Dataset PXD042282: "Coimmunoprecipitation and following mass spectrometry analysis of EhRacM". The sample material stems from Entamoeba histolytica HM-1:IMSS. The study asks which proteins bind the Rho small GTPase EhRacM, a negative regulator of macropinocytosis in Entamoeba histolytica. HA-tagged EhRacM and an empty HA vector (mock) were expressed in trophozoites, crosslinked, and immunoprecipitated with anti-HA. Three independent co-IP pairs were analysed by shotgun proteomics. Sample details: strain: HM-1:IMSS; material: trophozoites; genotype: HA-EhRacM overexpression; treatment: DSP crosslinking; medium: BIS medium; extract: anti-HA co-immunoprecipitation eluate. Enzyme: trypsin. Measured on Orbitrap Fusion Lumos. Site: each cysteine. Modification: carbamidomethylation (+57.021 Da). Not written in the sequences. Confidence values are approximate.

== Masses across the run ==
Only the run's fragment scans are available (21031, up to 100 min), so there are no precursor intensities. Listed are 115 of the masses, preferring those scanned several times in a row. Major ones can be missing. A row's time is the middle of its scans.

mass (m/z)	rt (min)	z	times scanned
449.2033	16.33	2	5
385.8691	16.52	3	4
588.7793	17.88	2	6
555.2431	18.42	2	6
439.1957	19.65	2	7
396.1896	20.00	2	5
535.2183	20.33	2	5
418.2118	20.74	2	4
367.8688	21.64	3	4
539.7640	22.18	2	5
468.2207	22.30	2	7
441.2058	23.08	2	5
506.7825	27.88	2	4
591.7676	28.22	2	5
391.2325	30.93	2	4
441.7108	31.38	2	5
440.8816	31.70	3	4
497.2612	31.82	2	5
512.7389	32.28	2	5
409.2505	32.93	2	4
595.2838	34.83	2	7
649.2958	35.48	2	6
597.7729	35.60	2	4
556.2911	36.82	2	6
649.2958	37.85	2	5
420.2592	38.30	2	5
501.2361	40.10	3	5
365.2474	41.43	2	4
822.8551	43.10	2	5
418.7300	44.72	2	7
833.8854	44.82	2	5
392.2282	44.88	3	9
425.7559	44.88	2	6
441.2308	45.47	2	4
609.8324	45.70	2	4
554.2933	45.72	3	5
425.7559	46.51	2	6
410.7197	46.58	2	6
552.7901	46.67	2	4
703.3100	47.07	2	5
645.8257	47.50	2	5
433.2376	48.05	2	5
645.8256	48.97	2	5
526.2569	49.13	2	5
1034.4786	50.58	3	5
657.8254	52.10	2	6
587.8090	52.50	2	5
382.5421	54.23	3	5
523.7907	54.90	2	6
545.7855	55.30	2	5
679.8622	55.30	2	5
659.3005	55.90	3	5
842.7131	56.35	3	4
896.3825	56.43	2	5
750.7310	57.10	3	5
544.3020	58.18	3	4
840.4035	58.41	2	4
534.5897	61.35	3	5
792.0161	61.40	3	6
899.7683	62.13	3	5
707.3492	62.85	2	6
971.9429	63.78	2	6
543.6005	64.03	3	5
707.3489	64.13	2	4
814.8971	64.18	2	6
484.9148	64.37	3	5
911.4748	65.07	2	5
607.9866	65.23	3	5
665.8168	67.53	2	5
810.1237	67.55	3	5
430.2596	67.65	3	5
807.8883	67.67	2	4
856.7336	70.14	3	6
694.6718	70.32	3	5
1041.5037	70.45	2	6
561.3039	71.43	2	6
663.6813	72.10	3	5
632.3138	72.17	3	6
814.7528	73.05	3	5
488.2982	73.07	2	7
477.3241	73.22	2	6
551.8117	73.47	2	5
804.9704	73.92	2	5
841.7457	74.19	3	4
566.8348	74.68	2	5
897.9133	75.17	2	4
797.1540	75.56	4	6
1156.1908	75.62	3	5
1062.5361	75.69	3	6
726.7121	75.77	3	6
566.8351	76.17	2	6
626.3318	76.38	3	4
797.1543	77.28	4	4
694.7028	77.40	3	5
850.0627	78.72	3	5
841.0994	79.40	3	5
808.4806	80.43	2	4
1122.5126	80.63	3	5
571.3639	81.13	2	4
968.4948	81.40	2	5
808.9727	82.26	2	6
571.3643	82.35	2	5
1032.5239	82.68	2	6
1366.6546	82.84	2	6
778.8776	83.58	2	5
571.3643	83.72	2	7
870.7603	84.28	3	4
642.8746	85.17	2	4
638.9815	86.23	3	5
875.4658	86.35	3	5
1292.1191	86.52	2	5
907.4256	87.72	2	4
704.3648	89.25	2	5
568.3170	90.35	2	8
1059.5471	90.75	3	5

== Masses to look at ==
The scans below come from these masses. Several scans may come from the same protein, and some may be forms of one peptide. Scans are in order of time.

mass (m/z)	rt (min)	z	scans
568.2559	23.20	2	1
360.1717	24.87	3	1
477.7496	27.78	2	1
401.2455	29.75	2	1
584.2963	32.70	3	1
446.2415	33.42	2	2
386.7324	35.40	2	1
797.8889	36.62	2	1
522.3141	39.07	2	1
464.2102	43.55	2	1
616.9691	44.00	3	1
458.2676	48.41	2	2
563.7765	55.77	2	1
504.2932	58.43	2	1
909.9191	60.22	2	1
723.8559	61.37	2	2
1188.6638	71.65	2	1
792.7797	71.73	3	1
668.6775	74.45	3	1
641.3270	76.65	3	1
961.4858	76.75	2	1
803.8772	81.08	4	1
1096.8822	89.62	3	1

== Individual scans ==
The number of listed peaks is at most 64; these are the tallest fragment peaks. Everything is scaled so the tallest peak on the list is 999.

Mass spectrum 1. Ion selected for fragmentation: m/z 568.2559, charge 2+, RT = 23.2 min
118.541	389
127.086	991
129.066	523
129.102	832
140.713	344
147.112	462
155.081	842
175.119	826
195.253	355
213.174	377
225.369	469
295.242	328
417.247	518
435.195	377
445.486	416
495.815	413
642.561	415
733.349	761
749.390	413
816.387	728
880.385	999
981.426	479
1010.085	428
Likeliest peptide: GPTM(ox)NSDIER
Probability: 99%
Protein: Heat shock protein STI1, putative (EHI_111810, C4M579)
Explained peaks:
880.385,y7+
127.086,a2+
155.081,b2+
175.119,y1+
733.349,y6+
816.387,y7-CH4SO+
417.247,y3+
981.426,y8+

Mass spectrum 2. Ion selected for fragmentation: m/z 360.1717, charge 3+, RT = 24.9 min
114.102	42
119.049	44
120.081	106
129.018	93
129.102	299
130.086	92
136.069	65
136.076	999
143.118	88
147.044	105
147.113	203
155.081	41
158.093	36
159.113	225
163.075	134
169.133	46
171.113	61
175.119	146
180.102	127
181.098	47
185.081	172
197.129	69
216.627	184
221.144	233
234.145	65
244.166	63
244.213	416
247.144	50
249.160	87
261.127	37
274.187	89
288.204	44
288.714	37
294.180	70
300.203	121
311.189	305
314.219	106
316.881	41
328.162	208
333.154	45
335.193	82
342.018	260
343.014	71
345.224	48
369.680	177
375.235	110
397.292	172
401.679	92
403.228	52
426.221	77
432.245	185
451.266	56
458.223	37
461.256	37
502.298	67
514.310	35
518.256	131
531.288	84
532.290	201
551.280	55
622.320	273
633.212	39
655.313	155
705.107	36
Likeliest peptide: YLM(ox)HDEVR
Probability: 99%
Protein: Heat shock protein STI1, putative (EHI_111810, C4M579)
Explained peaks:
136.076,Y immonium
328.162,y5++
369.680,y6-CH4SO++
655.313,y5+
175.119,y1+
518.256,y4+
401.679,y6++
274.187,y2+
249.160,a2+
426.221,y7-CH4SO++
403.228,y3+
458.223,y7++
158.093,y1-NH3+

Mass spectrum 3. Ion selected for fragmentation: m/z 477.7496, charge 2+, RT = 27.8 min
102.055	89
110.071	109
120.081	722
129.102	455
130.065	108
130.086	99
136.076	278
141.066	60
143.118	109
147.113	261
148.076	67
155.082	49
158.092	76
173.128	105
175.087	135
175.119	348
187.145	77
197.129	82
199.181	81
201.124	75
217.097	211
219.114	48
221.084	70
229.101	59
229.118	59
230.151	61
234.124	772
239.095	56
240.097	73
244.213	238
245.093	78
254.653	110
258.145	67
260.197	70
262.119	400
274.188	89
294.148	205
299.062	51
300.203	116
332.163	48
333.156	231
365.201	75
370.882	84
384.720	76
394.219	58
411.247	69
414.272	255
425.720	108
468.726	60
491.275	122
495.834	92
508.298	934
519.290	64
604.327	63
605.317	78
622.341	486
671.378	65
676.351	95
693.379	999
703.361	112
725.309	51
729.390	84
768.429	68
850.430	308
Likeliest peptide: NFANPHVR
Probability: 99%
Protein: Malate dehydrogenase (EHI_030810, A0A8U0WPY4)
Explained peaks:
693.379,y6+
508.298,y4+
234.124,a2+
120.081,F immonium
622.341,y5+
262.119,b2+
175.119,y1+
333.156,b3+
491.275,y4-NH3+
254.653,y4++
110.071,H immonium
676.351,y6-NH3+
274.188,y2+
605.317,y5-NH3+
245.093,b2-NH3+
158.092,y1-NH3+
411.247,y3+
394.219,y3-NH3+
219.114,internal FA

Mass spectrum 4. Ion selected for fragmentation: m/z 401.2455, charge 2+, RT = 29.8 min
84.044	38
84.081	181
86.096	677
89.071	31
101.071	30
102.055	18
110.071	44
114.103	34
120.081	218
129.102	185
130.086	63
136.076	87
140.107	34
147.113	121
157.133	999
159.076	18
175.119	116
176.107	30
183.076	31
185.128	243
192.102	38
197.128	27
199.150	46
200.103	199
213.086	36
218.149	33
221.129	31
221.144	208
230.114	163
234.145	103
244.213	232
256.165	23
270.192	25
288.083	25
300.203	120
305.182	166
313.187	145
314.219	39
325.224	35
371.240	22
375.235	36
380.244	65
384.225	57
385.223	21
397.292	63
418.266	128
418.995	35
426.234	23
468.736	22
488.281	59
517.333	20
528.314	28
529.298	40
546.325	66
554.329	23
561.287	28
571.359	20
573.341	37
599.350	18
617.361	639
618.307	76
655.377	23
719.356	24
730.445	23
Likeliest peptide: AIAQIASK
Probability: 99%
Protein: Malate dehydrogenase (EHI_030810, A0A8U0WPY4)
Explained peaks:
157.133,a2+
86.096,L/I immonium
617.361,y6+
185.128,b2+
200.103,internal AQ
129.102,y1-H2O+
84.081,K-NH3 immonium
305.182,y3+
313.187,internal IAQ
418.266,y4+
147.113,y1+
234.145,y2+
546.325,y5+
130.086,y1-NH3+
384.225,b4+
529.298,y5-NH3+
84.044,Q-NH3 immonium
101.071,Q immonium
528.314,y5-H2O+
655.377,b7+
730.445,y7+
256.165,b3+
159.076,internal AS
599.350,y6-H2O+

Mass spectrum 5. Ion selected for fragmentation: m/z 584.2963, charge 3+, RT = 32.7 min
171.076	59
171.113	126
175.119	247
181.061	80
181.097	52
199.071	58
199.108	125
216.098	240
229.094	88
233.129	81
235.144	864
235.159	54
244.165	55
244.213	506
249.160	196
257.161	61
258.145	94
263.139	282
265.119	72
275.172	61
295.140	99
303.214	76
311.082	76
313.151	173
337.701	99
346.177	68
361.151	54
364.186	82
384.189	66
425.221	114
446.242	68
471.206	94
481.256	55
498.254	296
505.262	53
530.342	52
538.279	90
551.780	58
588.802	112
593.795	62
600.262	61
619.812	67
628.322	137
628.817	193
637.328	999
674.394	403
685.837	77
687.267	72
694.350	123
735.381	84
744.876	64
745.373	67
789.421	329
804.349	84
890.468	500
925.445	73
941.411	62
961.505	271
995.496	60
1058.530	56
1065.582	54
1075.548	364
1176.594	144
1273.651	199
Likeliest peptide: VYTNPTNATDGSNIKR
Probability: 99%
Protein: G protein alpha subunit, putative (EHI_140350, C4M483)
Explained peaks:
637.328,y12++
235.144,a2+
890.468,y8+
674.394,y6+
1075.548,y10+
789.421,y7+
263.139,b2+
961.505,y9+
175.119,y1+
216.098,internal TN
1273.651,y12+
628.817,y12-NH3++
313.151,internal TNP
1176.594,y11+
628.322,y12-H2O++
171.113,internal PT-CO
199.108,internal PT
694.350,y13++
588.802,y11++
337.701,y6++
295.140,internal TNP-H2O
538.279,y10++
364.186,b3+
685.837,y13-NH3++
303.214,y2+
265.119,internal YT
346.177,b3-H2O+
745.373,y14++ isotope
384.189,internal PTNA
744.876,y14++
257.161,y4-NH3++
600.262,internal PTNATD
1058.530,y10-NH3+
481.256,y9++
530.342,y4+
181.097,internal PT-H2O

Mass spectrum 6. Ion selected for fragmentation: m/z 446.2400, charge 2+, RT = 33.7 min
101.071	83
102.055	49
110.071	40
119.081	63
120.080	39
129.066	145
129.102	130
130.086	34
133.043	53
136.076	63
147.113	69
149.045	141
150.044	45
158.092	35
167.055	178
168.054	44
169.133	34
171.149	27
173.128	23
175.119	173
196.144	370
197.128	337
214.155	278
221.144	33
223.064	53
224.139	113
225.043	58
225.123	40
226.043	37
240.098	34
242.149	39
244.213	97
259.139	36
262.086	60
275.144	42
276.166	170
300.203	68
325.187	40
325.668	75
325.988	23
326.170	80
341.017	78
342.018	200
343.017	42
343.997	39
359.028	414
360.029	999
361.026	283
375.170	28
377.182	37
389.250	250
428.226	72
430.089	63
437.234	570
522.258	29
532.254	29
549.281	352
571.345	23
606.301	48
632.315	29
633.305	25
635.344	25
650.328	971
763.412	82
Likeliest peptide: QITCLTR
Probability: 99%
Protein: Malate dehydrogenase (EHI_030810, A0A8U0WPY4)
Explained peaks:
650.328,y5+
437.234,precursor-H2O++
549.281,y4+
214.155,a2+
389.250,y3+
175.119,y1+
276.166,y2+
224.139,b2-H2O+
101.071,a1+
763.412,y6+
326.170,b3-NH3+
325.668,y5++
262.086,internal TC
133.043,C(cam) immonium
275.144,y4++
225.123,b2-NH3+
325.187,b3-H2O+
242.149,b2+
259.139,y2-NH3+
158.092,y1-NH3+
532.254,y4-NH3+
632.315,y5-H2O+
375.170,internal ITC
633.305,y5-NH3+

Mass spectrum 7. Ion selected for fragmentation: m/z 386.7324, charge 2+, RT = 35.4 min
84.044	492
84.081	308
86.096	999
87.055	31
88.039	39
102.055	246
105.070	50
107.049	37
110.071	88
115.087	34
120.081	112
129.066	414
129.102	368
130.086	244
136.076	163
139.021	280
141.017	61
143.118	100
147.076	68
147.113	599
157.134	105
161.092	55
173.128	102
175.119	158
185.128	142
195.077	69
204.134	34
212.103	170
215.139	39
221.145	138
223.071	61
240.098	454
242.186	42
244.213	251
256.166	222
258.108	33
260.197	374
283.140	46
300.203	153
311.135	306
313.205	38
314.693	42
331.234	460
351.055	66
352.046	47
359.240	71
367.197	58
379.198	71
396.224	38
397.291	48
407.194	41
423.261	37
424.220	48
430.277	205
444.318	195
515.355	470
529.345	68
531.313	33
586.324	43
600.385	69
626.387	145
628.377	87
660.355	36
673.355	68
Likeliest peptide: EQALALK
Probability: 99%
Protein: Malate dehydrogenase (EHI_030810, A0A8U0WPY4)
Explained peaks:
86.096,L/I immonium
147.113,y1+
84.044,E-H2O immonium
515.355,y5+
331.234,y3+
240.098,b2-H2O+
260.197,y2+
129.102,y1-H2O+
84.081,K-NH3 immonium
311.135,b3-H2O+
102.055,a1+
130.086,y1-NH3+
256.166,internal ALA
444.318,y4+
626.387,y6-NH3+
185.128,internal AL
157.134,internal AL-CO
424.220,b4-H2O+
242.186,y2-H2O+
258.108,b2+

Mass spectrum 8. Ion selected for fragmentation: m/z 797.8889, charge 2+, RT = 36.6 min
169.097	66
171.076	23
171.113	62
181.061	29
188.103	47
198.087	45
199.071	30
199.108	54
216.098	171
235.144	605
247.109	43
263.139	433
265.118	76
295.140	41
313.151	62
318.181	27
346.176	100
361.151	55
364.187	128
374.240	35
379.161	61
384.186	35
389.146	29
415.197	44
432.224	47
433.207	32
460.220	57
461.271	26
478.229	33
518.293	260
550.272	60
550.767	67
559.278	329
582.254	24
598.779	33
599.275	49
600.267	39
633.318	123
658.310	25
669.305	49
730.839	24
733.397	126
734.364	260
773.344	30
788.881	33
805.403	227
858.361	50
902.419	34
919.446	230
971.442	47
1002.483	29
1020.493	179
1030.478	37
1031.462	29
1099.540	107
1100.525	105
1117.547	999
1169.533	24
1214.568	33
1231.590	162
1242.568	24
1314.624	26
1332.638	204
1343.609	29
Relative to scan 5, the neutral mass is about 156.10 Da lighter. Recurring here: scan 5's b2+ and b3+. Shifted by that mass: scan 5's y4+ to 374.240 (y3+ here), y6+ to 518.293 (y5+ here), y7+ to 633.318 (y6+ here), y8+ to 734.364 (y7+ here), y9+ to 805.403 (y8+ here).
Likeliest peptide: VYTNPTNATDGSNIK
Probability: 99%
Protein: G protein alpha subunit, putative (EHI_140350, C4M483)
Explained peaks:
1117.547,y11+
235.144,a2+
263.139,b2+
559.278,y11++
518.293,y5+
734.364,y7+
919.446,y9+
805.403,y8+
1332.638,y13+
1020.493,y10+
216.098,internal TN
1231.590,y12+
364.187,b3+
633.318,y6+
1099.540,y11-H2O+
1100.525,y11-NH3+
346.176,b3-H2O+
265.118,internal YT
550.767,y11-NH3++
313.151,internal TNP
171.113,internal PT-CO
379.161,internal YTN
550.272,y11-H2O++
361.151,internal YTN-H2O
199.108,internal PT
188.103,internal TN-CO
198.087,internal TN-H2O
247.109,internal YT-H2O
295.140,internal TNP-H2O
374.240,y3+
384.186,internal PTNA
902.419,y9-NH3+
478.229,b4+
788.881,precursor-H2O++
1214.568,y12-NH3+
773.344,b7-NH3+
1002.483,y10-H2O+
461.271,y4+
1314.624,y13-H2O+

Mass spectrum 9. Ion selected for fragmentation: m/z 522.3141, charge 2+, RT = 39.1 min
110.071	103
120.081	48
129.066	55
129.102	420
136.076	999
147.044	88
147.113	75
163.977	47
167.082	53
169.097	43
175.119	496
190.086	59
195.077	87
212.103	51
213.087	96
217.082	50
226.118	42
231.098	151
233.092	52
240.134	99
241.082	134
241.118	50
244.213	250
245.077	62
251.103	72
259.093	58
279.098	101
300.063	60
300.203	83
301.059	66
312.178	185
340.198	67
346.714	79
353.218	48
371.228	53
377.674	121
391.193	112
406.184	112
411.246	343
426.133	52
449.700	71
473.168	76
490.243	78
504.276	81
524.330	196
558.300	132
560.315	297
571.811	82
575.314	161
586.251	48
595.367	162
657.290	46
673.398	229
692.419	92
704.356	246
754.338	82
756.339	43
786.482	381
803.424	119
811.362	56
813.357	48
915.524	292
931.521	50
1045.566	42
Likeliest peptide: KELIGINTR
Probability: 99%
Protein: Malate dehydrogenase (EHI_030810, A0A8U0WPY4)
Explained peaks:
175.119,y1+
786.482,y7+
560.315,y5+
915.524,y8+
673.398,y6+
240.134,b2-H2O+
371.228,b3+
241.118,b2-NH3+
353.218,b3-H2O+
Probable co-eluting peptide: YDM(ox)PNKVEAITDR, charge 3, m/z 523.25; its peaks: b2+ 279.098, y3+ 391.193, b3+ 426.133, y4+ 504.276, y5+ 575.314, y6+ 704.356, y7+ 803.424, y8+ 931.521, y9+ 1045.566

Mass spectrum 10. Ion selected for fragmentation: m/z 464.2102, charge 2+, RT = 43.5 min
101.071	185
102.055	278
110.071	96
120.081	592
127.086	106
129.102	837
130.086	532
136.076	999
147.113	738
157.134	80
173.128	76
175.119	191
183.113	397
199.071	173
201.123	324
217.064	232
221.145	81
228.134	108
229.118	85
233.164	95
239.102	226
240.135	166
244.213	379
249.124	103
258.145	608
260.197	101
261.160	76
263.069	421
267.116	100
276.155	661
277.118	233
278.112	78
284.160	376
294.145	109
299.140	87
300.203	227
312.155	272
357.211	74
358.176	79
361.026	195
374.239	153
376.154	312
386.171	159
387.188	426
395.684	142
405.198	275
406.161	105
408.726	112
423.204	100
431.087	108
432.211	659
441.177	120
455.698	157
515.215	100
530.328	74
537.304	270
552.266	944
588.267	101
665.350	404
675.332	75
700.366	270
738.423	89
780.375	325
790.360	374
Likeliest peptide: M(ox)DLFEEK
Probability: 99%
Protein: G protein alpha subunit, putative (EHI_140350, C4M483)
Explained peaks:
552.266,y4+
129.102,y1-H2O+
147.113,y1+
276.155,y2+
432.211,precursor-CH4SO++
258.145,y2-H2O+
120.081,F immonium
130.086,y1-NH3+
387.188,y3-H2O+
263.069,b2+
665.350,y5+
780.375,y6+
376.154,b3+
102.055,E immonium
405.198,y3+
312.155,b3-CH4SO+
199.071,b2-CH4SO+
455.698,precursor-NH3++
406.161,internal FEE
588.267,b5-CH4SO+

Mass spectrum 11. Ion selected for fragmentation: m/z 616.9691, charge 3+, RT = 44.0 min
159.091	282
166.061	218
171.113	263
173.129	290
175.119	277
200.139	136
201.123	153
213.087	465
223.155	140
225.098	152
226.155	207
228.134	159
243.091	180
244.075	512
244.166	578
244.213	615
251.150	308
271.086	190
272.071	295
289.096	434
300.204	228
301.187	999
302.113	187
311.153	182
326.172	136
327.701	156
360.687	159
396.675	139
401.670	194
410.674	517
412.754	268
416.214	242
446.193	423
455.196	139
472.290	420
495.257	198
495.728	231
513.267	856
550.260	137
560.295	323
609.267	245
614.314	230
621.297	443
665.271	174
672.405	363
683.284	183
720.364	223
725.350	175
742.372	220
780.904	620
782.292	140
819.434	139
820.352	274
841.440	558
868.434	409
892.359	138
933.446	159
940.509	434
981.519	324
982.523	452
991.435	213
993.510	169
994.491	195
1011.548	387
Likeliest peptide: QCPDISHAVVQTPN(deam)GPK
Probability: 99%
Protein: Malate dehydrogenase (EHI_030810, A0A8U0WPY4)
Explained peaks:
301.187,y3+
513.267,y5+
780.904,y15++
244.166,y2+
841.440,y8+
410.674,b7-H2O++
213.087,internal PD
621.297,internal PDISHA
289.096,b2+
940.509,y9+
446.193,b8-H2O++
1011.548,y10+
272.071,b2-NH3+
173.129,internal IS-CO
171.113,internal AV
416.214,y4+
495.728,b9-H2O++
614.314,y6+
742.372,y7+
991.435,b9-NH3+
226.155,y2-H2O+
271.086,b2-H2O+
683.284,b6-H2O+
725.350,y7-NH3+
228.134,internal VQ
201.123,internal IS
225.098,internal SH
455.196,b8++
892.359,b8-NH3+
550.260,internal PDISH
326.172,internal PDI
200.139,internal VQ-CO

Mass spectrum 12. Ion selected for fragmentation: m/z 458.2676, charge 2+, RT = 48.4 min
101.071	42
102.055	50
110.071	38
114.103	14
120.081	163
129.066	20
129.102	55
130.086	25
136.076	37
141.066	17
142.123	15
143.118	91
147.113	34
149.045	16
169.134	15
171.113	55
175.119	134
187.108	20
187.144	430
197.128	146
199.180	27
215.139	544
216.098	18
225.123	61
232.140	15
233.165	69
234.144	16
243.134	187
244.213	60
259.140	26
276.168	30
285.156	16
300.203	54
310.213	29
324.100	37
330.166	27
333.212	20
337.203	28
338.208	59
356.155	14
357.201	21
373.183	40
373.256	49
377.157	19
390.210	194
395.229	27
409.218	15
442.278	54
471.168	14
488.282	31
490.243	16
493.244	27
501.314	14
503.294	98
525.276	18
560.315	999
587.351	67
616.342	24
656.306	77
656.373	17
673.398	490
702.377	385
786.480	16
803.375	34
Compared with scan 9, this peptide measures about 128.09 Da lighter. Recurring here: that scan's y1+, y5+, y6+ and y7+. Shifted by that mass: scan 9's b3+ to 243.134 (b2+ here).
Likeliest peptide: ELIGINTR
Probability: 99%
Protein: Malate dehydrogenase (EHI_030810, A0A8U0WPY4)
Explained peaks:
560.315,y5+
215.139,a2+
673.398,y6+
390.210,y3+
243.134,b2+
175.119,y1+
503.294,y4+
143.118,internal IG-CO
225.123,b2-H2O+
338.208,b3-H2O+
171.113,internal IG
102.055,a1+
373.183,y3-NH3+
276.168,y2+
337.203,y6++
395.229,b4-H2O+
259.140,y2-NH3+
216.098,internal NT
656.373,y6-NH3+
786.480,y7+
285.156,internal GIN

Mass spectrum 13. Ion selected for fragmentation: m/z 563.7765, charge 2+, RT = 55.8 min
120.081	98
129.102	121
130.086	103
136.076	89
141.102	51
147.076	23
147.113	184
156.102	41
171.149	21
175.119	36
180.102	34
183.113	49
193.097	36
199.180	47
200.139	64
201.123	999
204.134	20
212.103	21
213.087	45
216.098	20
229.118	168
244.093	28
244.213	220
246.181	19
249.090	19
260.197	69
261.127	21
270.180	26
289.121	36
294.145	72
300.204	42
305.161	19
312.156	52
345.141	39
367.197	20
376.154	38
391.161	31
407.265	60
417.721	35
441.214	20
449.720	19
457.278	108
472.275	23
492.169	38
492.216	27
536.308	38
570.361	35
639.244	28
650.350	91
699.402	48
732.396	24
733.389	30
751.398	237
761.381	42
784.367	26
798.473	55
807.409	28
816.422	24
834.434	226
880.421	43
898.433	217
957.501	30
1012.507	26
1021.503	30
Likeliest peptide: DIM(ox)TNEFLK
Probability: 99%
Protein: G protein alpha subunit, putative (EHI_140350, C4M483)
Explained peaks:
201.123,a2+
751.398,y6+
834.434,y7-CH4SO+
898.433,y7+
147.113,y1+
229.118,b2+
129.102,y1-H2O+
130.086,y1-NH3+
120.081,F immonium
650.350,y5+
260.197,y2+
407.265,y3+
312.156,b3-CH4SO+
880.421,y7-H2O+
345.141,internal TNE
376.154,b3+
536.308,y4+
417.721,y7-CH4SO++
391.161,internal NEF
733.389,y6-H2O+
244.093,internal NE
261.127,internal IM(ox)
367.197,y6-H2O++
216.098,internal TN
249.090,internal M(ox)T
449.720,y7++
Probable co-eluting peptide: ETVVEIPNVK, charge 2, m/z 564.32; its peaks: y2+ 246.181, y4+ 457.278, y5+ 570.361, y6+ 699.402, y7+ 798.473

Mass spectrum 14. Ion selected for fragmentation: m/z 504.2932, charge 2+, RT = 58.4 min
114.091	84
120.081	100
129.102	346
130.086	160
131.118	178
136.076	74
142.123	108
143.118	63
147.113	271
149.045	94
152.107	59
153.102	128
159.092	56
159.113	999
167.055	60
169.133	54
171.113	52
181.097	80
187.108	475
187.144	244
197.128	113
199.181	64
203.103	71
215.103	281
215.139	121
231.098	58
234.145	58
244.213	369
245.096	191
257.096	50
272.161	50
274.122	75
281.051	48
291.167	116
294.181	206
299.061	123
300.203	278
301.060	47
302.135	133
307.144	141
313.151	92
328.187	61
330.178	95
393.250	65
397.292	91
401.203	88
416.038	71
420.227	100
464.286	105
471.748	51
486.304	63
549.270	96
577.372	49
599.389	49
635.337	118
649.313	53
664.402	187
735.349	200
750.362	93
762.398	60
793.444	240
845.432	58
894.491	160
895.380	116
Likeliest peptide: LTESIAVFK
Probability: 99%
Protein: G protein alpha subunit, putative (EHI_140350, C4M483)
Explained peaks:
129.102,y1-H2O+
147.113,y1+
187.144,a2+
793.444,y7+
294.181,y2+
664.402,y6+
130.086,y1-NH3+
894.491,y8+
215.139,b2+
197.128,b2-H2O+
464.286,y4+
120.081,F immonium
401.203,internal ESIA
393.250,y3+
272.161,internal SIA
577.372,y5+
Probable co-eluting peptide: LCWELCK, charge 2, m/z 504.74; its peaks: b2+ 274.122, y2+ 307.144, y3+ 420.227, y4+ 549.270, y5+ 735.349, y6+ 895.380

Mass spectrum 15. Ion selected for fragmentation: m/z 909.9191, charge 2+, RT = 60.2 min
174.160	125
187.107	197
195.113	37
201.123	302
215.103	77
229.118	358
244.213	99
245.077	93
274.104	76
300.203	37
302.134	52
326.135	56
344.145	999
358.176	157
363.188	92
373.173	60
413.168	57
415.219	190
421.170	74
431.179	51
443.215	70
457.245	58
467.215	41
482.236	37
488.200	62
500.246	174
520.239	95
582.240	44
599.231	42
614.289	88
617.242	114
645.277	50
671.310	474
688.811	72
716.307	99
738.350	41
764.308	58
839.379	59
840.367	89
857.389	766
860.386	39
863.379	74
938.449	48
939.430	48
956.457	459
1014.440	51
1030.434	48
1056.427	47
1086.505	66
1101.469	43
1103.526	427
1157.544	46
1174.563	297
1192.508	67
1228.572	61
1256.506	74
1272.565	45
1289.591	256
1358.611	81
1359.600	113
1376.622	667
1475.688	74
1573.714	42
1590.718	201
Likeliest peptide: VEDVSDAFVWGNHSEK
Probability: 99%
Protein: Malate dehydrogenase (EHI_030810, A0A8U0WPY4)
Explained peaks:
344.145,b3+
857.389,y7+
1376.622,y12+
671.310,y6+
956.457,y8+
1103.526,y9+
229.118,b2+
201.123,a2+
1174.563,y10+
1289.591,y11+
1590.718,y14+
187.107,internal VS
415.219,a4+
500.246,y4+
1359.600,y12-NH3+
716.307,b7+
245.077,internal ED
363.188,y3+
840.367,y7-NH3+
614.289,y5+
1358.611,y12-H2O+
215.103,internal DV
274.104,internal SDA
863.379,b8+
421.170,internal SDAF
1475.688,y13+
688.811,y12++
443.215,b4+
1086.505,y9-NH3+
373.173,internal VSDA
839.379,y7-H2O+
326.135,b3-H2O+
302.134,internal DVS
431.179,internal EDVS
645.277,b6+
939.430,y8-NH3+
938.449,y8-H2O+
1157.544,y10-NH3+
1272.565,y11-NH3+
738.350,y13++
860.386,y15++
482.236,y4-H2O+

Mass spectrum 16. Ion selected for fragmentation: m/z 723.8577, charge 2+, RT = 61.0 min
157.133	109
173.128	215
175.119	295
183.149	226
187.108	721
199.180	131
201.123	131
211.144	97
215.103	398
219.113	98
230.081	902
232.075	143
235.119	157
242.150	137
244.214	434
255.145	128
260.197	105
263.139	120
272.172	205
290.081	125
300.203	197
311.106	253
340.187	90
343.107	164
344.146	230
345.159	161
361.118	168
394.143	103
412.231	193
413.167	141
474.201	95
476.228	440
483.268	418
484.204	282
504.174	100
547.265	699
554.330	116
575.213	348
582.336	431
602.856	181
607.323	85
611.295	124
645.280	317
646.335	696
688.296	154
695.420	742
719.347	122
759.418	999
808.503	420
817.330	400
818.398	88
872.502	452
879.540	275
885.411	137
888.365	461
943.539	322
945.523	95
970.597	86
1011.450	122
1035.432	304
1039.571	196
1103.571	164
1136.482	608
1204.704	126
Likeliest peptide: DVECAILVAGM(ox)PR
Probability: 99%
Protein: Malate dehydrogenase (EHI_030810, A0A8U0WPY4)
Explained peaks:
759.418,y7+
695.420,y7-CH4SO+
187.108,a2+
547.265,y5+
646.335,y6+
872.502,y8+
476.228,y4+
582.336,y6-CH4SO+
808.503,y8-CH4SO+
483.268,y5-CH4SO+
215.103,b2+
575.213,b5+
943.539,y9+
175.119,y1+
879.540,y9-CH4SO+
344.146,b3+
272.172,y2+
1039.571,y10-CH4SO+
412.231,y4-CH4SO+
361.118,internal ECA
1103.571,y10+
343.107,internal ECA-H2O
345.159,internal CAI
688.296,b6+
255.145,y2-NH3+
504.174,b4+
474.201,internal ECAI
Probable co-eluting peptide: YM(ox)TFAGDYCFR, charge 2, m/z 723.79; its peaks: b2+ 311.106, y4+ 645.280, y6+ 817.330, y7+ 888.365, y8+ 1035.432, y9+ 1136.482

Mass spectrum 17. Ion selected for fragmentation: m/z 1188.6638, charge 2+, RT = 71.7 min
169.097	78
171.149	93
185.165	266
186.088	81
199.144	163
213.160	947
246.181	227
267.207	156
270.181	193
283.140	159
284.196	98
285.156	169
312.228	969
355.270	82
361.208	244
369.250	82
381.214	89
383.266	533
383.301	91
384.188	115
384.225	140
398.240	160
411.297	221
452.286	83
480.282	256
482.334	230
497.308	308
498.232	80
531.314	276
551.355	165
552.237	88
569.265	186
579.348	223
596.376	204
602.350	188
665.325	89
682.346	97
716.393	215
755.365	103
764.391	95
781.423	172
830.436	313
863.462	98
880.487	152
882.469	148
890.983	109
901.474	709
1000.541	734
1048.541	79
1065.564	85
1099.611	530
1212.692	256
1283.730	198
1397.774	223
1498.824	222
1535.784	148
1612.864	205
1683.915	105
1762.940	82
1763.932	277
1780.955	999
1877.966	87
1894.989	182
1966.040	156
Likeliest peptide: VLVVANPANTNALVVANNAGIDVK
Probability: 99%
Protein: Malate dehydrogenase (EHI_030810, A0A8U0WPY4)
Explained peaks:
1780.955,y18+
312.228,b3+
213.160,b2+
1000.541,y10+
901.474,y9+
383.266,internal LVVA
1099.611,y11+
830.436,y8+
1763.932,y18-NH3+
531.314,y5+
185.165,a2+
1212.692,y12+
361.208,y3+
482.334,b5+
246.181,y2+
1397.774,y14+
579.348,b6-NH3+
1498.824,y15+
411.297,b4+
716.393,y7+
1612.864,y16+
596.376,b6+
1283.730,y13+
270.181,internal VVA
602.350,y6+
569.265,internal PANTNA
1894.989,y19+
285.156,internal VAN
199.144,internal VV
398.240,internal NALV
283.140,internal ANP
1966.040,y20+
882.469,y18-NH3++
384.225,internal VVAN
384.188,internal PANT
890.983,y18++
1683.915,y17+
284.196,internal ALV
171.149,internal VV-CO
383.301,a4+
1877.966,y19-NH3+
1762.940,y18-H2O+
186.088,internal AN
498.232,internal PANTN
169.097,internal PA

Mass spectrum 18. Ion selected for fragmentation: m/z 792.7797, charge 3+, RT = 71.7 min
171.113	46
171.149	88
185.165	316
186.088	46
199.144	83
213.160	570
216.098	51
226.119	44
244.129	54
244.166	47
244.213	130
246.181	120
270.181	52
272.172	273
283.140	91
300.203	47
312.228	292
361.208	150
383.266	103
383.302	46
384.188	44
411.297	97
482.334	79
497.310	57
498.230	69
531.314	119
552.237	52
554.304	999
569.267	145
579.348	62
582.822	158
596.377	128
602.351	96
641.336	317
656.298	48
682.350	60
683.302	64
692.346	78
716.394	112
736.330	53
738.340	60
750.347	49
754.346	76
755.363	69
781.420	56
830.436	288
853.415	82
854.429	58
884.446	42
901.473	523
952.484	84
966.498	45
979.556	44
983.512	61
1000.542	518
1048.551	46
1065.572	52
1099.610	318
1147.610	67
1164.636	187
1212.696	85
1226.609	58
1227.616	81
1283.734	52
Same neutral mass as scan 17, at another charge and at about the same time. The peaks in common include scan 17's y6+, y7+, y8+, y9+, y10+, y11+, y12+ and y13+.
Likeliest peptide: VLVVANPANTNALVVANNAGIDVK
Probability: 99%
Protein: Malate dehydrogenase (EHI_030810, A0A8U0WPY4)
Explained peaks:
213.160,b2+
901.473,y9+
1000.542,y10+
1099.610,y11+
185.165,a2+
312.228,b3+
830.436,y8+
1164.636,b12+
361.208,y3+
569.267,internal PANTNA
596.377,b6+
246.181,y2+
531.314,y5+
716.394,y7+
383.266,internal LVVA
411.297,b4+
602.351,y6+
283.140,internal ANP
171.149,internal VV-CO
1212.696,y12+
199.144,internal VV
482.334,b5+
498.230,internal PANTN
1147.610,b12-NH3+
579.348,b6-NH3+
270.181,internal VVA
1283.734,y13+
216.098,internal NT
186.088,internal AN
383.302,a4+
171.113,internal VA
979.556,b10+
384.188,internal PANT
884.446,y9-NH3+

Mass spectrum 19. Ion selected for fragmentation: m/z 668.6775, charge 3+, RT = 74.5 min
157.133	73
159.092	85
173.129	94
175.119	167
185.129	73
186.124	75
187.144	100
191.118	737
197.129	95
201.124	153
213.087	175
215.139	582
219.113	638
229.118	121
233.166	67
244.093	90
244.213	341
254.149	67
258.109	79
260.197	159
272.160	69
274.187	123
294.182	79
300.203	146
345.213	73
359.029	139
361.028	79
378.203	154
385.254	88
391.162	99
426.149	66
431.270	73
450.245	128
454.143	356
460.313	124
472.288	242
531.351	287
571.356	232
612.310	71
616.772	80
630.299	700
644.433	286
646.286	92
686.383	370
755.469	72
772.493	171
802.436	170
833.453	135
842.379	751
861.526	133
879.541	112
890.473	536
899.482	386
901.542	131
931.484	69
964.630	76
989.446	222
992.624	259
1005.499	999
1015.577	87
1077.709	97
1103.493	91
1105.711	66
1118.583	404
Likeliest peptide: RPNFDPDFNEQIASIIK
Probability: 99%
Protein: Protein kinase, putative (EHI_128070, C4M522)
Explained peaks:
842.379,b7+
630.299,b5+
531.351,y5+
644.433,y6+
989.446,b8+
772.493,y7+
260.197,y2+
901.542,y8+
460.313,y4+
187.144,y3++
391.162,internal FNE
1103.493,b9+
1015.577,y9+
616.772,b10++
755.469,y7-NH3+
272.160,internal IAS
254.149,internal IAS-H2O

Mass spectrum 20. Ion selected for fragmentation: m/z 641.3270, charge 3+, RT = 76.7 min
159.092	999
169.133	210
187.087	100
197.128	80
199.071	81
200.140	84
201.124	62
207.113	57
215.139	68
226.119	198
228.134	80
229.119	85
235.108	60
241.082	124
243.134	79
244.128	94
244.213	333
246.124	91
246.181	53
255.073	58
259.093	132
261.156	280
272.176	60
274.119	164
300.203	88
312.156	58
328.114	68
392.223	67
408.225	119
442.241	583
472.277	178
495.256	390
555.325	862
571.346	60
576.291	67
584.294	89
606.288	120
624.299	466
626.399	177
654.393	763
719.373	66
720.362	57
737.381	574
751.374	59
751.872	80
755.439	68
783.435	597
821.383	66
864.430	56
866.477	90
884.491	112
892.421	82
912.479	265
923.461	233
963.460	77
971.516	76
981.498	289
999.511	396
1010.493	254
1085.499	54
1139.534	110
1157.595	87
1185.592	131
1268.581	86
Likeliest peptide: RVADLVEESWLESFNK
Probability: 99%
Protein: Malate dehydrogenase (EHI_030810, A0A8U0WPY4)
Explained peaks:
159.092,W immonium
555.325,b5+
654.393,b6+
783.435,b7+
442.241,b4+
737.381,y6+
624.299,y5+
999.511,b9+
495.256,y4+
981.498,b9-H2O+
261.156,y2+
912.479,b8+
1010.493,y8+
923.461,y7+
626.399,a6+
274.119,internal SW
259.093,internal EE
1185.592,b10+
241.082,internal EE-H2O
606.288,y5-H2O+
408.225,y3+
1139.534,y9+
244.128,y2-NH3+
246.124,internal SW-CO
584.294,b10-H2O++
1157.595,a10+
1268.581,y10+
229.119,internal DL
243.134,internal LE
971.516,a9+
215.139,internal LE-CO
755.439,a7+
392.223,b7++
719.373,y6-H2O+
201.124,internal DL-CO
235.108,internal SF
207.113,internal SF-CO
720.362,y6-NH3+

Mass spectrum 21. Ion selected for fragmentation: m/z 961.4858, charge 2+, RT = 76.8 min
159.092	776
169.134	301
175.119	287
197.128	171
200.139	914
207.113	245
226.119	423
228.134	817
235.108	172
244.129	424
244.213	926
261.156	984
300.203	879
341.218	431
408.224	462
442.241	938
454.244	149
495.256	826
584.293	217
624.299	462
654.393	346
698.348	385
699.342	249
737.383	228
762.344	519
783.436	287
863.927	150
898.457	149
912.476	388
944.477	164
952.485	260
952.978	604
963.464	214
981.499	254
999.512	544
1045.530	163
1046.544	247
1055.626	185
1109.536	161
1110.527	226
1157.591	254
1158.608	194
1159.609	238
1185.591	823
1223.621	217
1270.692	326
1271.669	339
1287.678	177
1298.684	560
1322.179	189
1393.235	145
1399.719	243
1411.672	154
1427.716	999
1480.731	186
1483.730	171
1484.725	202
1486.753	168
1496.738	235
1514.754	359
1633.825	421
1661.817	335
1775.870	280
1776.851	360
The same neutral mass as scan 20, at another charge and at about the same time. The peaks in common include that scan's b8+, b9+, b10+, y2+, y3+, y4+, y5+ and y6+.
Likeliest peptide: RVADLVEESWLESFNK
Probability: 99%
Protein: Malate dehydrogenase (EHI_030810, A0A8U0WPY4)
Explained peaks:
1427.716,b12+
261.156,y2+
442.241,b4+
495.256,y4+
1185.591,b10+
159.092,W immonium
952.978,precursor-NH3++
1298.684,b11+
999.512,b9+
408.224,y3+
624.299,y5+
244.129,y2-NH3+
1633.825,a14+
912.476,b8+
1514.754,b13+
654.393,b6+
1661.817,b14+
783.436,b7+
1775.870,b15+
952.485,precursor-H2O++
981.499,b9-H2O+
1157.591,a10+
207.113,internal SF-CO
1399.719,a12+
1496.738,b13-H2O+
737.383,y6+
584.293,b10-H2O++
1480.731,y12+
235.108,internal SF
1486.753,a13+

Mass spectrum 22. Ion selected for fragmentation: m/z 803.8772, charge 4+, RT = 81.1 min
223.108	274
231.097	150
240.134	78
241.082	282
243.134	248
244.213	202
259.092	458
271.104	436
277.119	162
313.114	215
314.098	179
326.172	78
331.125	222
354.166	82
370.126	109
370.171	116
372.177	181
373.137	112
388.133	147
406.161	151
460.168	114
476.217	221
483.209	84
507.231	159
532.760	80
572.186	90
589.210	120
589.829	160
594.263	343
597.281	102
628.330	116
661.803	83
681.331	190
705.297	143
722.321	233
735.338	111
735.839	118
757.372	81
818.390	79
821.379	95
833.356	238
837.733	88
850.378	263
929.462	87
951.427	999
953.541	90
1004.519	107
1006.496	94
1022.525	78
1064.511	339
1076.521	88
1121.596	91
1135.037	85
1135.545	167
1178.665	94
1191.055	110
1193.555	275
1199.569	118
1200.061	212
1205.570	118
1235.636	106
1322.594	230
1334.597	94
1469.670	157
Likeliest peptide: NSEEELIEEQKLETAFEEITQQSHVHD
Probability: 99%
Protein: a variant or close relative of Malate dehydrogenase (EHI_030810, A0A8U0WPY4)
Explained peaks:
951.427,y8+
259.092,internal EE
271.104,y2+
594.263,y5+
1064.511,y9+
241.082,internal EE-H2O
1193.555,y10+
850.378,y7+
243.134,internal EL
833.356,y7-NH3+
722.321,y6+
1322.594,y11+
331.125,b3+
476.217,y8++
313.114,b3-H2O+
1200.061,y20++ isotope
372.177,internal EEL
314.098,b3-NH3+
1135.545,y19++ isotope
277.119,internal FE
507.231,y4+
1469.670,y12+
406.161,internal FEE
231.097,internal ET
388.133,internal EEE
705.297,y6-NH3+
589.210,b5+
735.839,y12++ isotope
1199.569,y20++
370.171,y3+
460.168,b4+
735.338,y12++
1191.055,y20-NH3++
370.126,internal EEE-H2O
597.281,y10++
821.379,y14++
1006.496,y17++
572.186,b5-NH3+
837.733,y21+++
1135.037,y19++
661.803,y11++
354.166,internal EEL-H2O
532.760,y9++

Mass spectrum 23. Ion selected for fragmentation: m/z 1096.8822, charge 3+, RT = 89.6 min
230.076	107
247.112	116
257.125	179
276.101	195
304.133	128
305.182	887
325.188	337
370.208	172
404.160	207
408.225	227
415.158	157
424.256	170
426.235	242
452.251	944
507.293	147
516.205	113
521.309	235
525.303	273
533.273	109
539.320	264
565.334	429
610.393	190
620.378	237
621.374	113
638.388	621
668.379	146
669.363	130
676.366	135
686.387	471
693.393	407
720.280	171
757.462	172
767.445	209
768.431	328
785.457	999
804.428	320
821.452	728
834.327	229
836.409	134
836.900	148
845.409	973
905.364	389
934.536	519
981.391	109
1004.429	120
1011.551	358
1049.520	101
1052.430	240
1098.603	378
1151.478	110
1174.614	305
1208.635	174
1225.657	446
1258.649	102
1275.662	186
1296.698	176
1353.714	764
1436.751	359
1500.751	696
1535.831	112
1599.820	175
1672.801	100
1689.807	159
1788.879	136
Likeliest peptide: VPLNTIFPEYTGGDNAVM(ox)GAQYIQQLFTGK
Probability: 99%
Protein: G protein alpha subunit, putative (EHI_140350, C4M483)
Explained peaks:
785.457,b7+
452.251,y4+
305.182,y3+
1353.714,y12+
821.452,y7+
1500.751,y13+
638.388,b6+
934.536,y8+
686.387,internal PLNTIF
1225.657,y10+
565.334,y5+
693.393,y6+
1436.751,y13-CH4SO+
1011.551,b9+
325.188,internal PLN
768.431,b7-NH3+
804.428,y7-NH3+
1174.614,b10+
525.303,b5+
539.320,internal PLNTI
426.235,internal PLNT
620.378,b6-H2O+
767.445,b7-H2O+
404.160,internal M(ox)GAQ
276.101,internal M(ox)GA
610.393,a6+
1275.662,b11+
257.125,internal QQ
1296.698,y11+
1599.820,y14+
1208.635,y10-NH3+
370.208,internal IQQ
757.462,a7+
424.256,b4+
1689.807,b16+
507.293,b5-H2O+
1788.879,b17+
676.366,y6-NH3+
304.133,internal VM(ox)G
247.112,internal VM(ox)
1535.831,y14-CH4SO+
533.273,internal QYIQ
230.076,internal DN

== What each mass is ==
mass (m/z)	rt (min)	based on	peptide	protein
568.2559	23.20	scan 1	GPTM(ox)NSDIER	Heat shock protein STI1, putative (C4M579)
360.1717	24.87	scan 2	YLM(ox)HDEVR	Heat shock protein STI1, putative (C4M579)
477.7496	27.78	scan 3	NFANPHVR	Malate dehydrogenase (A0A8U0WPY4)
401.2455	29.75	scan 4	AIAQIASK	Malate dehydrogenase (A0A8U0WPY4)
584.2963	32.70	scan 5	VYTNPTNATDGSNIKR	G protein alpha subunit, putative (C4M483)
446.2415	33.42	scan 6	QITCLTR	Malate dehydrogenase (A0A8U0WPY4)
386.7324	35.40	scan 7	EQALALK	Malate dehydrogenase (A0A8U0WPY4)
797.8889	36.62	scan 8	VYTNPTNATDGSNIK	G protein alpha subunit, putative (C4M483)
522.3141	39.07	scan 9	KELIGINTR	Malate dehydrogenase (A0A8U0WPY4)
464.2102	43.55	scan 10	M(ox)DLFEEK	G protein alpha subunit, putative (C4M483)
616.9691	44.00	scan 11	QCPDISHAVVQTPN(deam)GPK	Malate dehydrogenase (A0A8U0WPY4)
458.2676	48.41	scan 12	ELIGINTR	Malate dehydrogenase (A0A8U0WPY4)
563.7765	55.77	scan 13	DIM(ox)TNEFLK	G protein alpha subunit, putative (C4M483)
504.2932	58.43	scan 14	LTESIAVFK	G protein alpha subunit, putative (C4M483)
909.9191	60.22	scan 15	VEDVSDAFVWGNHSEK	Malate dehydrogenase (A0A8U0WPY4)
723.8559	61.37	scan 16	DVECAILVAGM(ox)PR	Malate dehydrogenase (A0A8U0WPY4)
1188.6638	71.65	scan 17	VLVVANPANTNALVVANNAGIDVK	Malate dehydrogenase (A0A8U0WPY4)
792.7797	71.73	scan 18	VLVVANPANTNALVVANNAGIDVK	Malate dehydrogenase (A0A8U0WPY4)
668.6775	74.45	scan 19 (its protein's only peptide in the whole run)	RPNFDPDFNEQIASIIK	Protein kinase, putative (C4M522) (rests on one peptide)
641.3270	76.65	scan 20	RVADLVEESWLESFNK	Malate dehydrogenase (A0A8U0WPY4)
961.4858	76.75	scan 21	RVADLVEESWLESFNK	Malate dehydrogenase (A0A8U0WPY4)
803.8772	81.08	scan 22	NSEEELIEEQKLETAFEEITQQSHVHD	a variant or close relative of Malate dehydrogenase (A0A8U0WPY4)
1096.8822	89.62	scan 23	VPLNTIFPEYTGGDNAVM(ox)GAQYIQQLFTGK	G protein alpha subunit, putative (C4M483)

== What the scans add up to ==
- Scans 1 and 2: 2 peptides of Heat shock protein STI1, putative (EHI_111810, C4M579). These scans cover residues 379-396 of its 435 residues.
- Scans 3, 4, 6, 7, 9, 11, 12, 15, 16, 17, 18, 20, 21 and 22: 12 peptides of Malate dehydrogenase (EHI_030810, A0A8U0WPY4) or of its close relatives.
- Scans 5, 8, 10, 13, 14 and 23: 6 peptides of G protein alpha subunit, putative (EHI_140350, C4M483). These scans cover residues 228-245, 256-262, 266-295 and 320-335 of its 358 residues.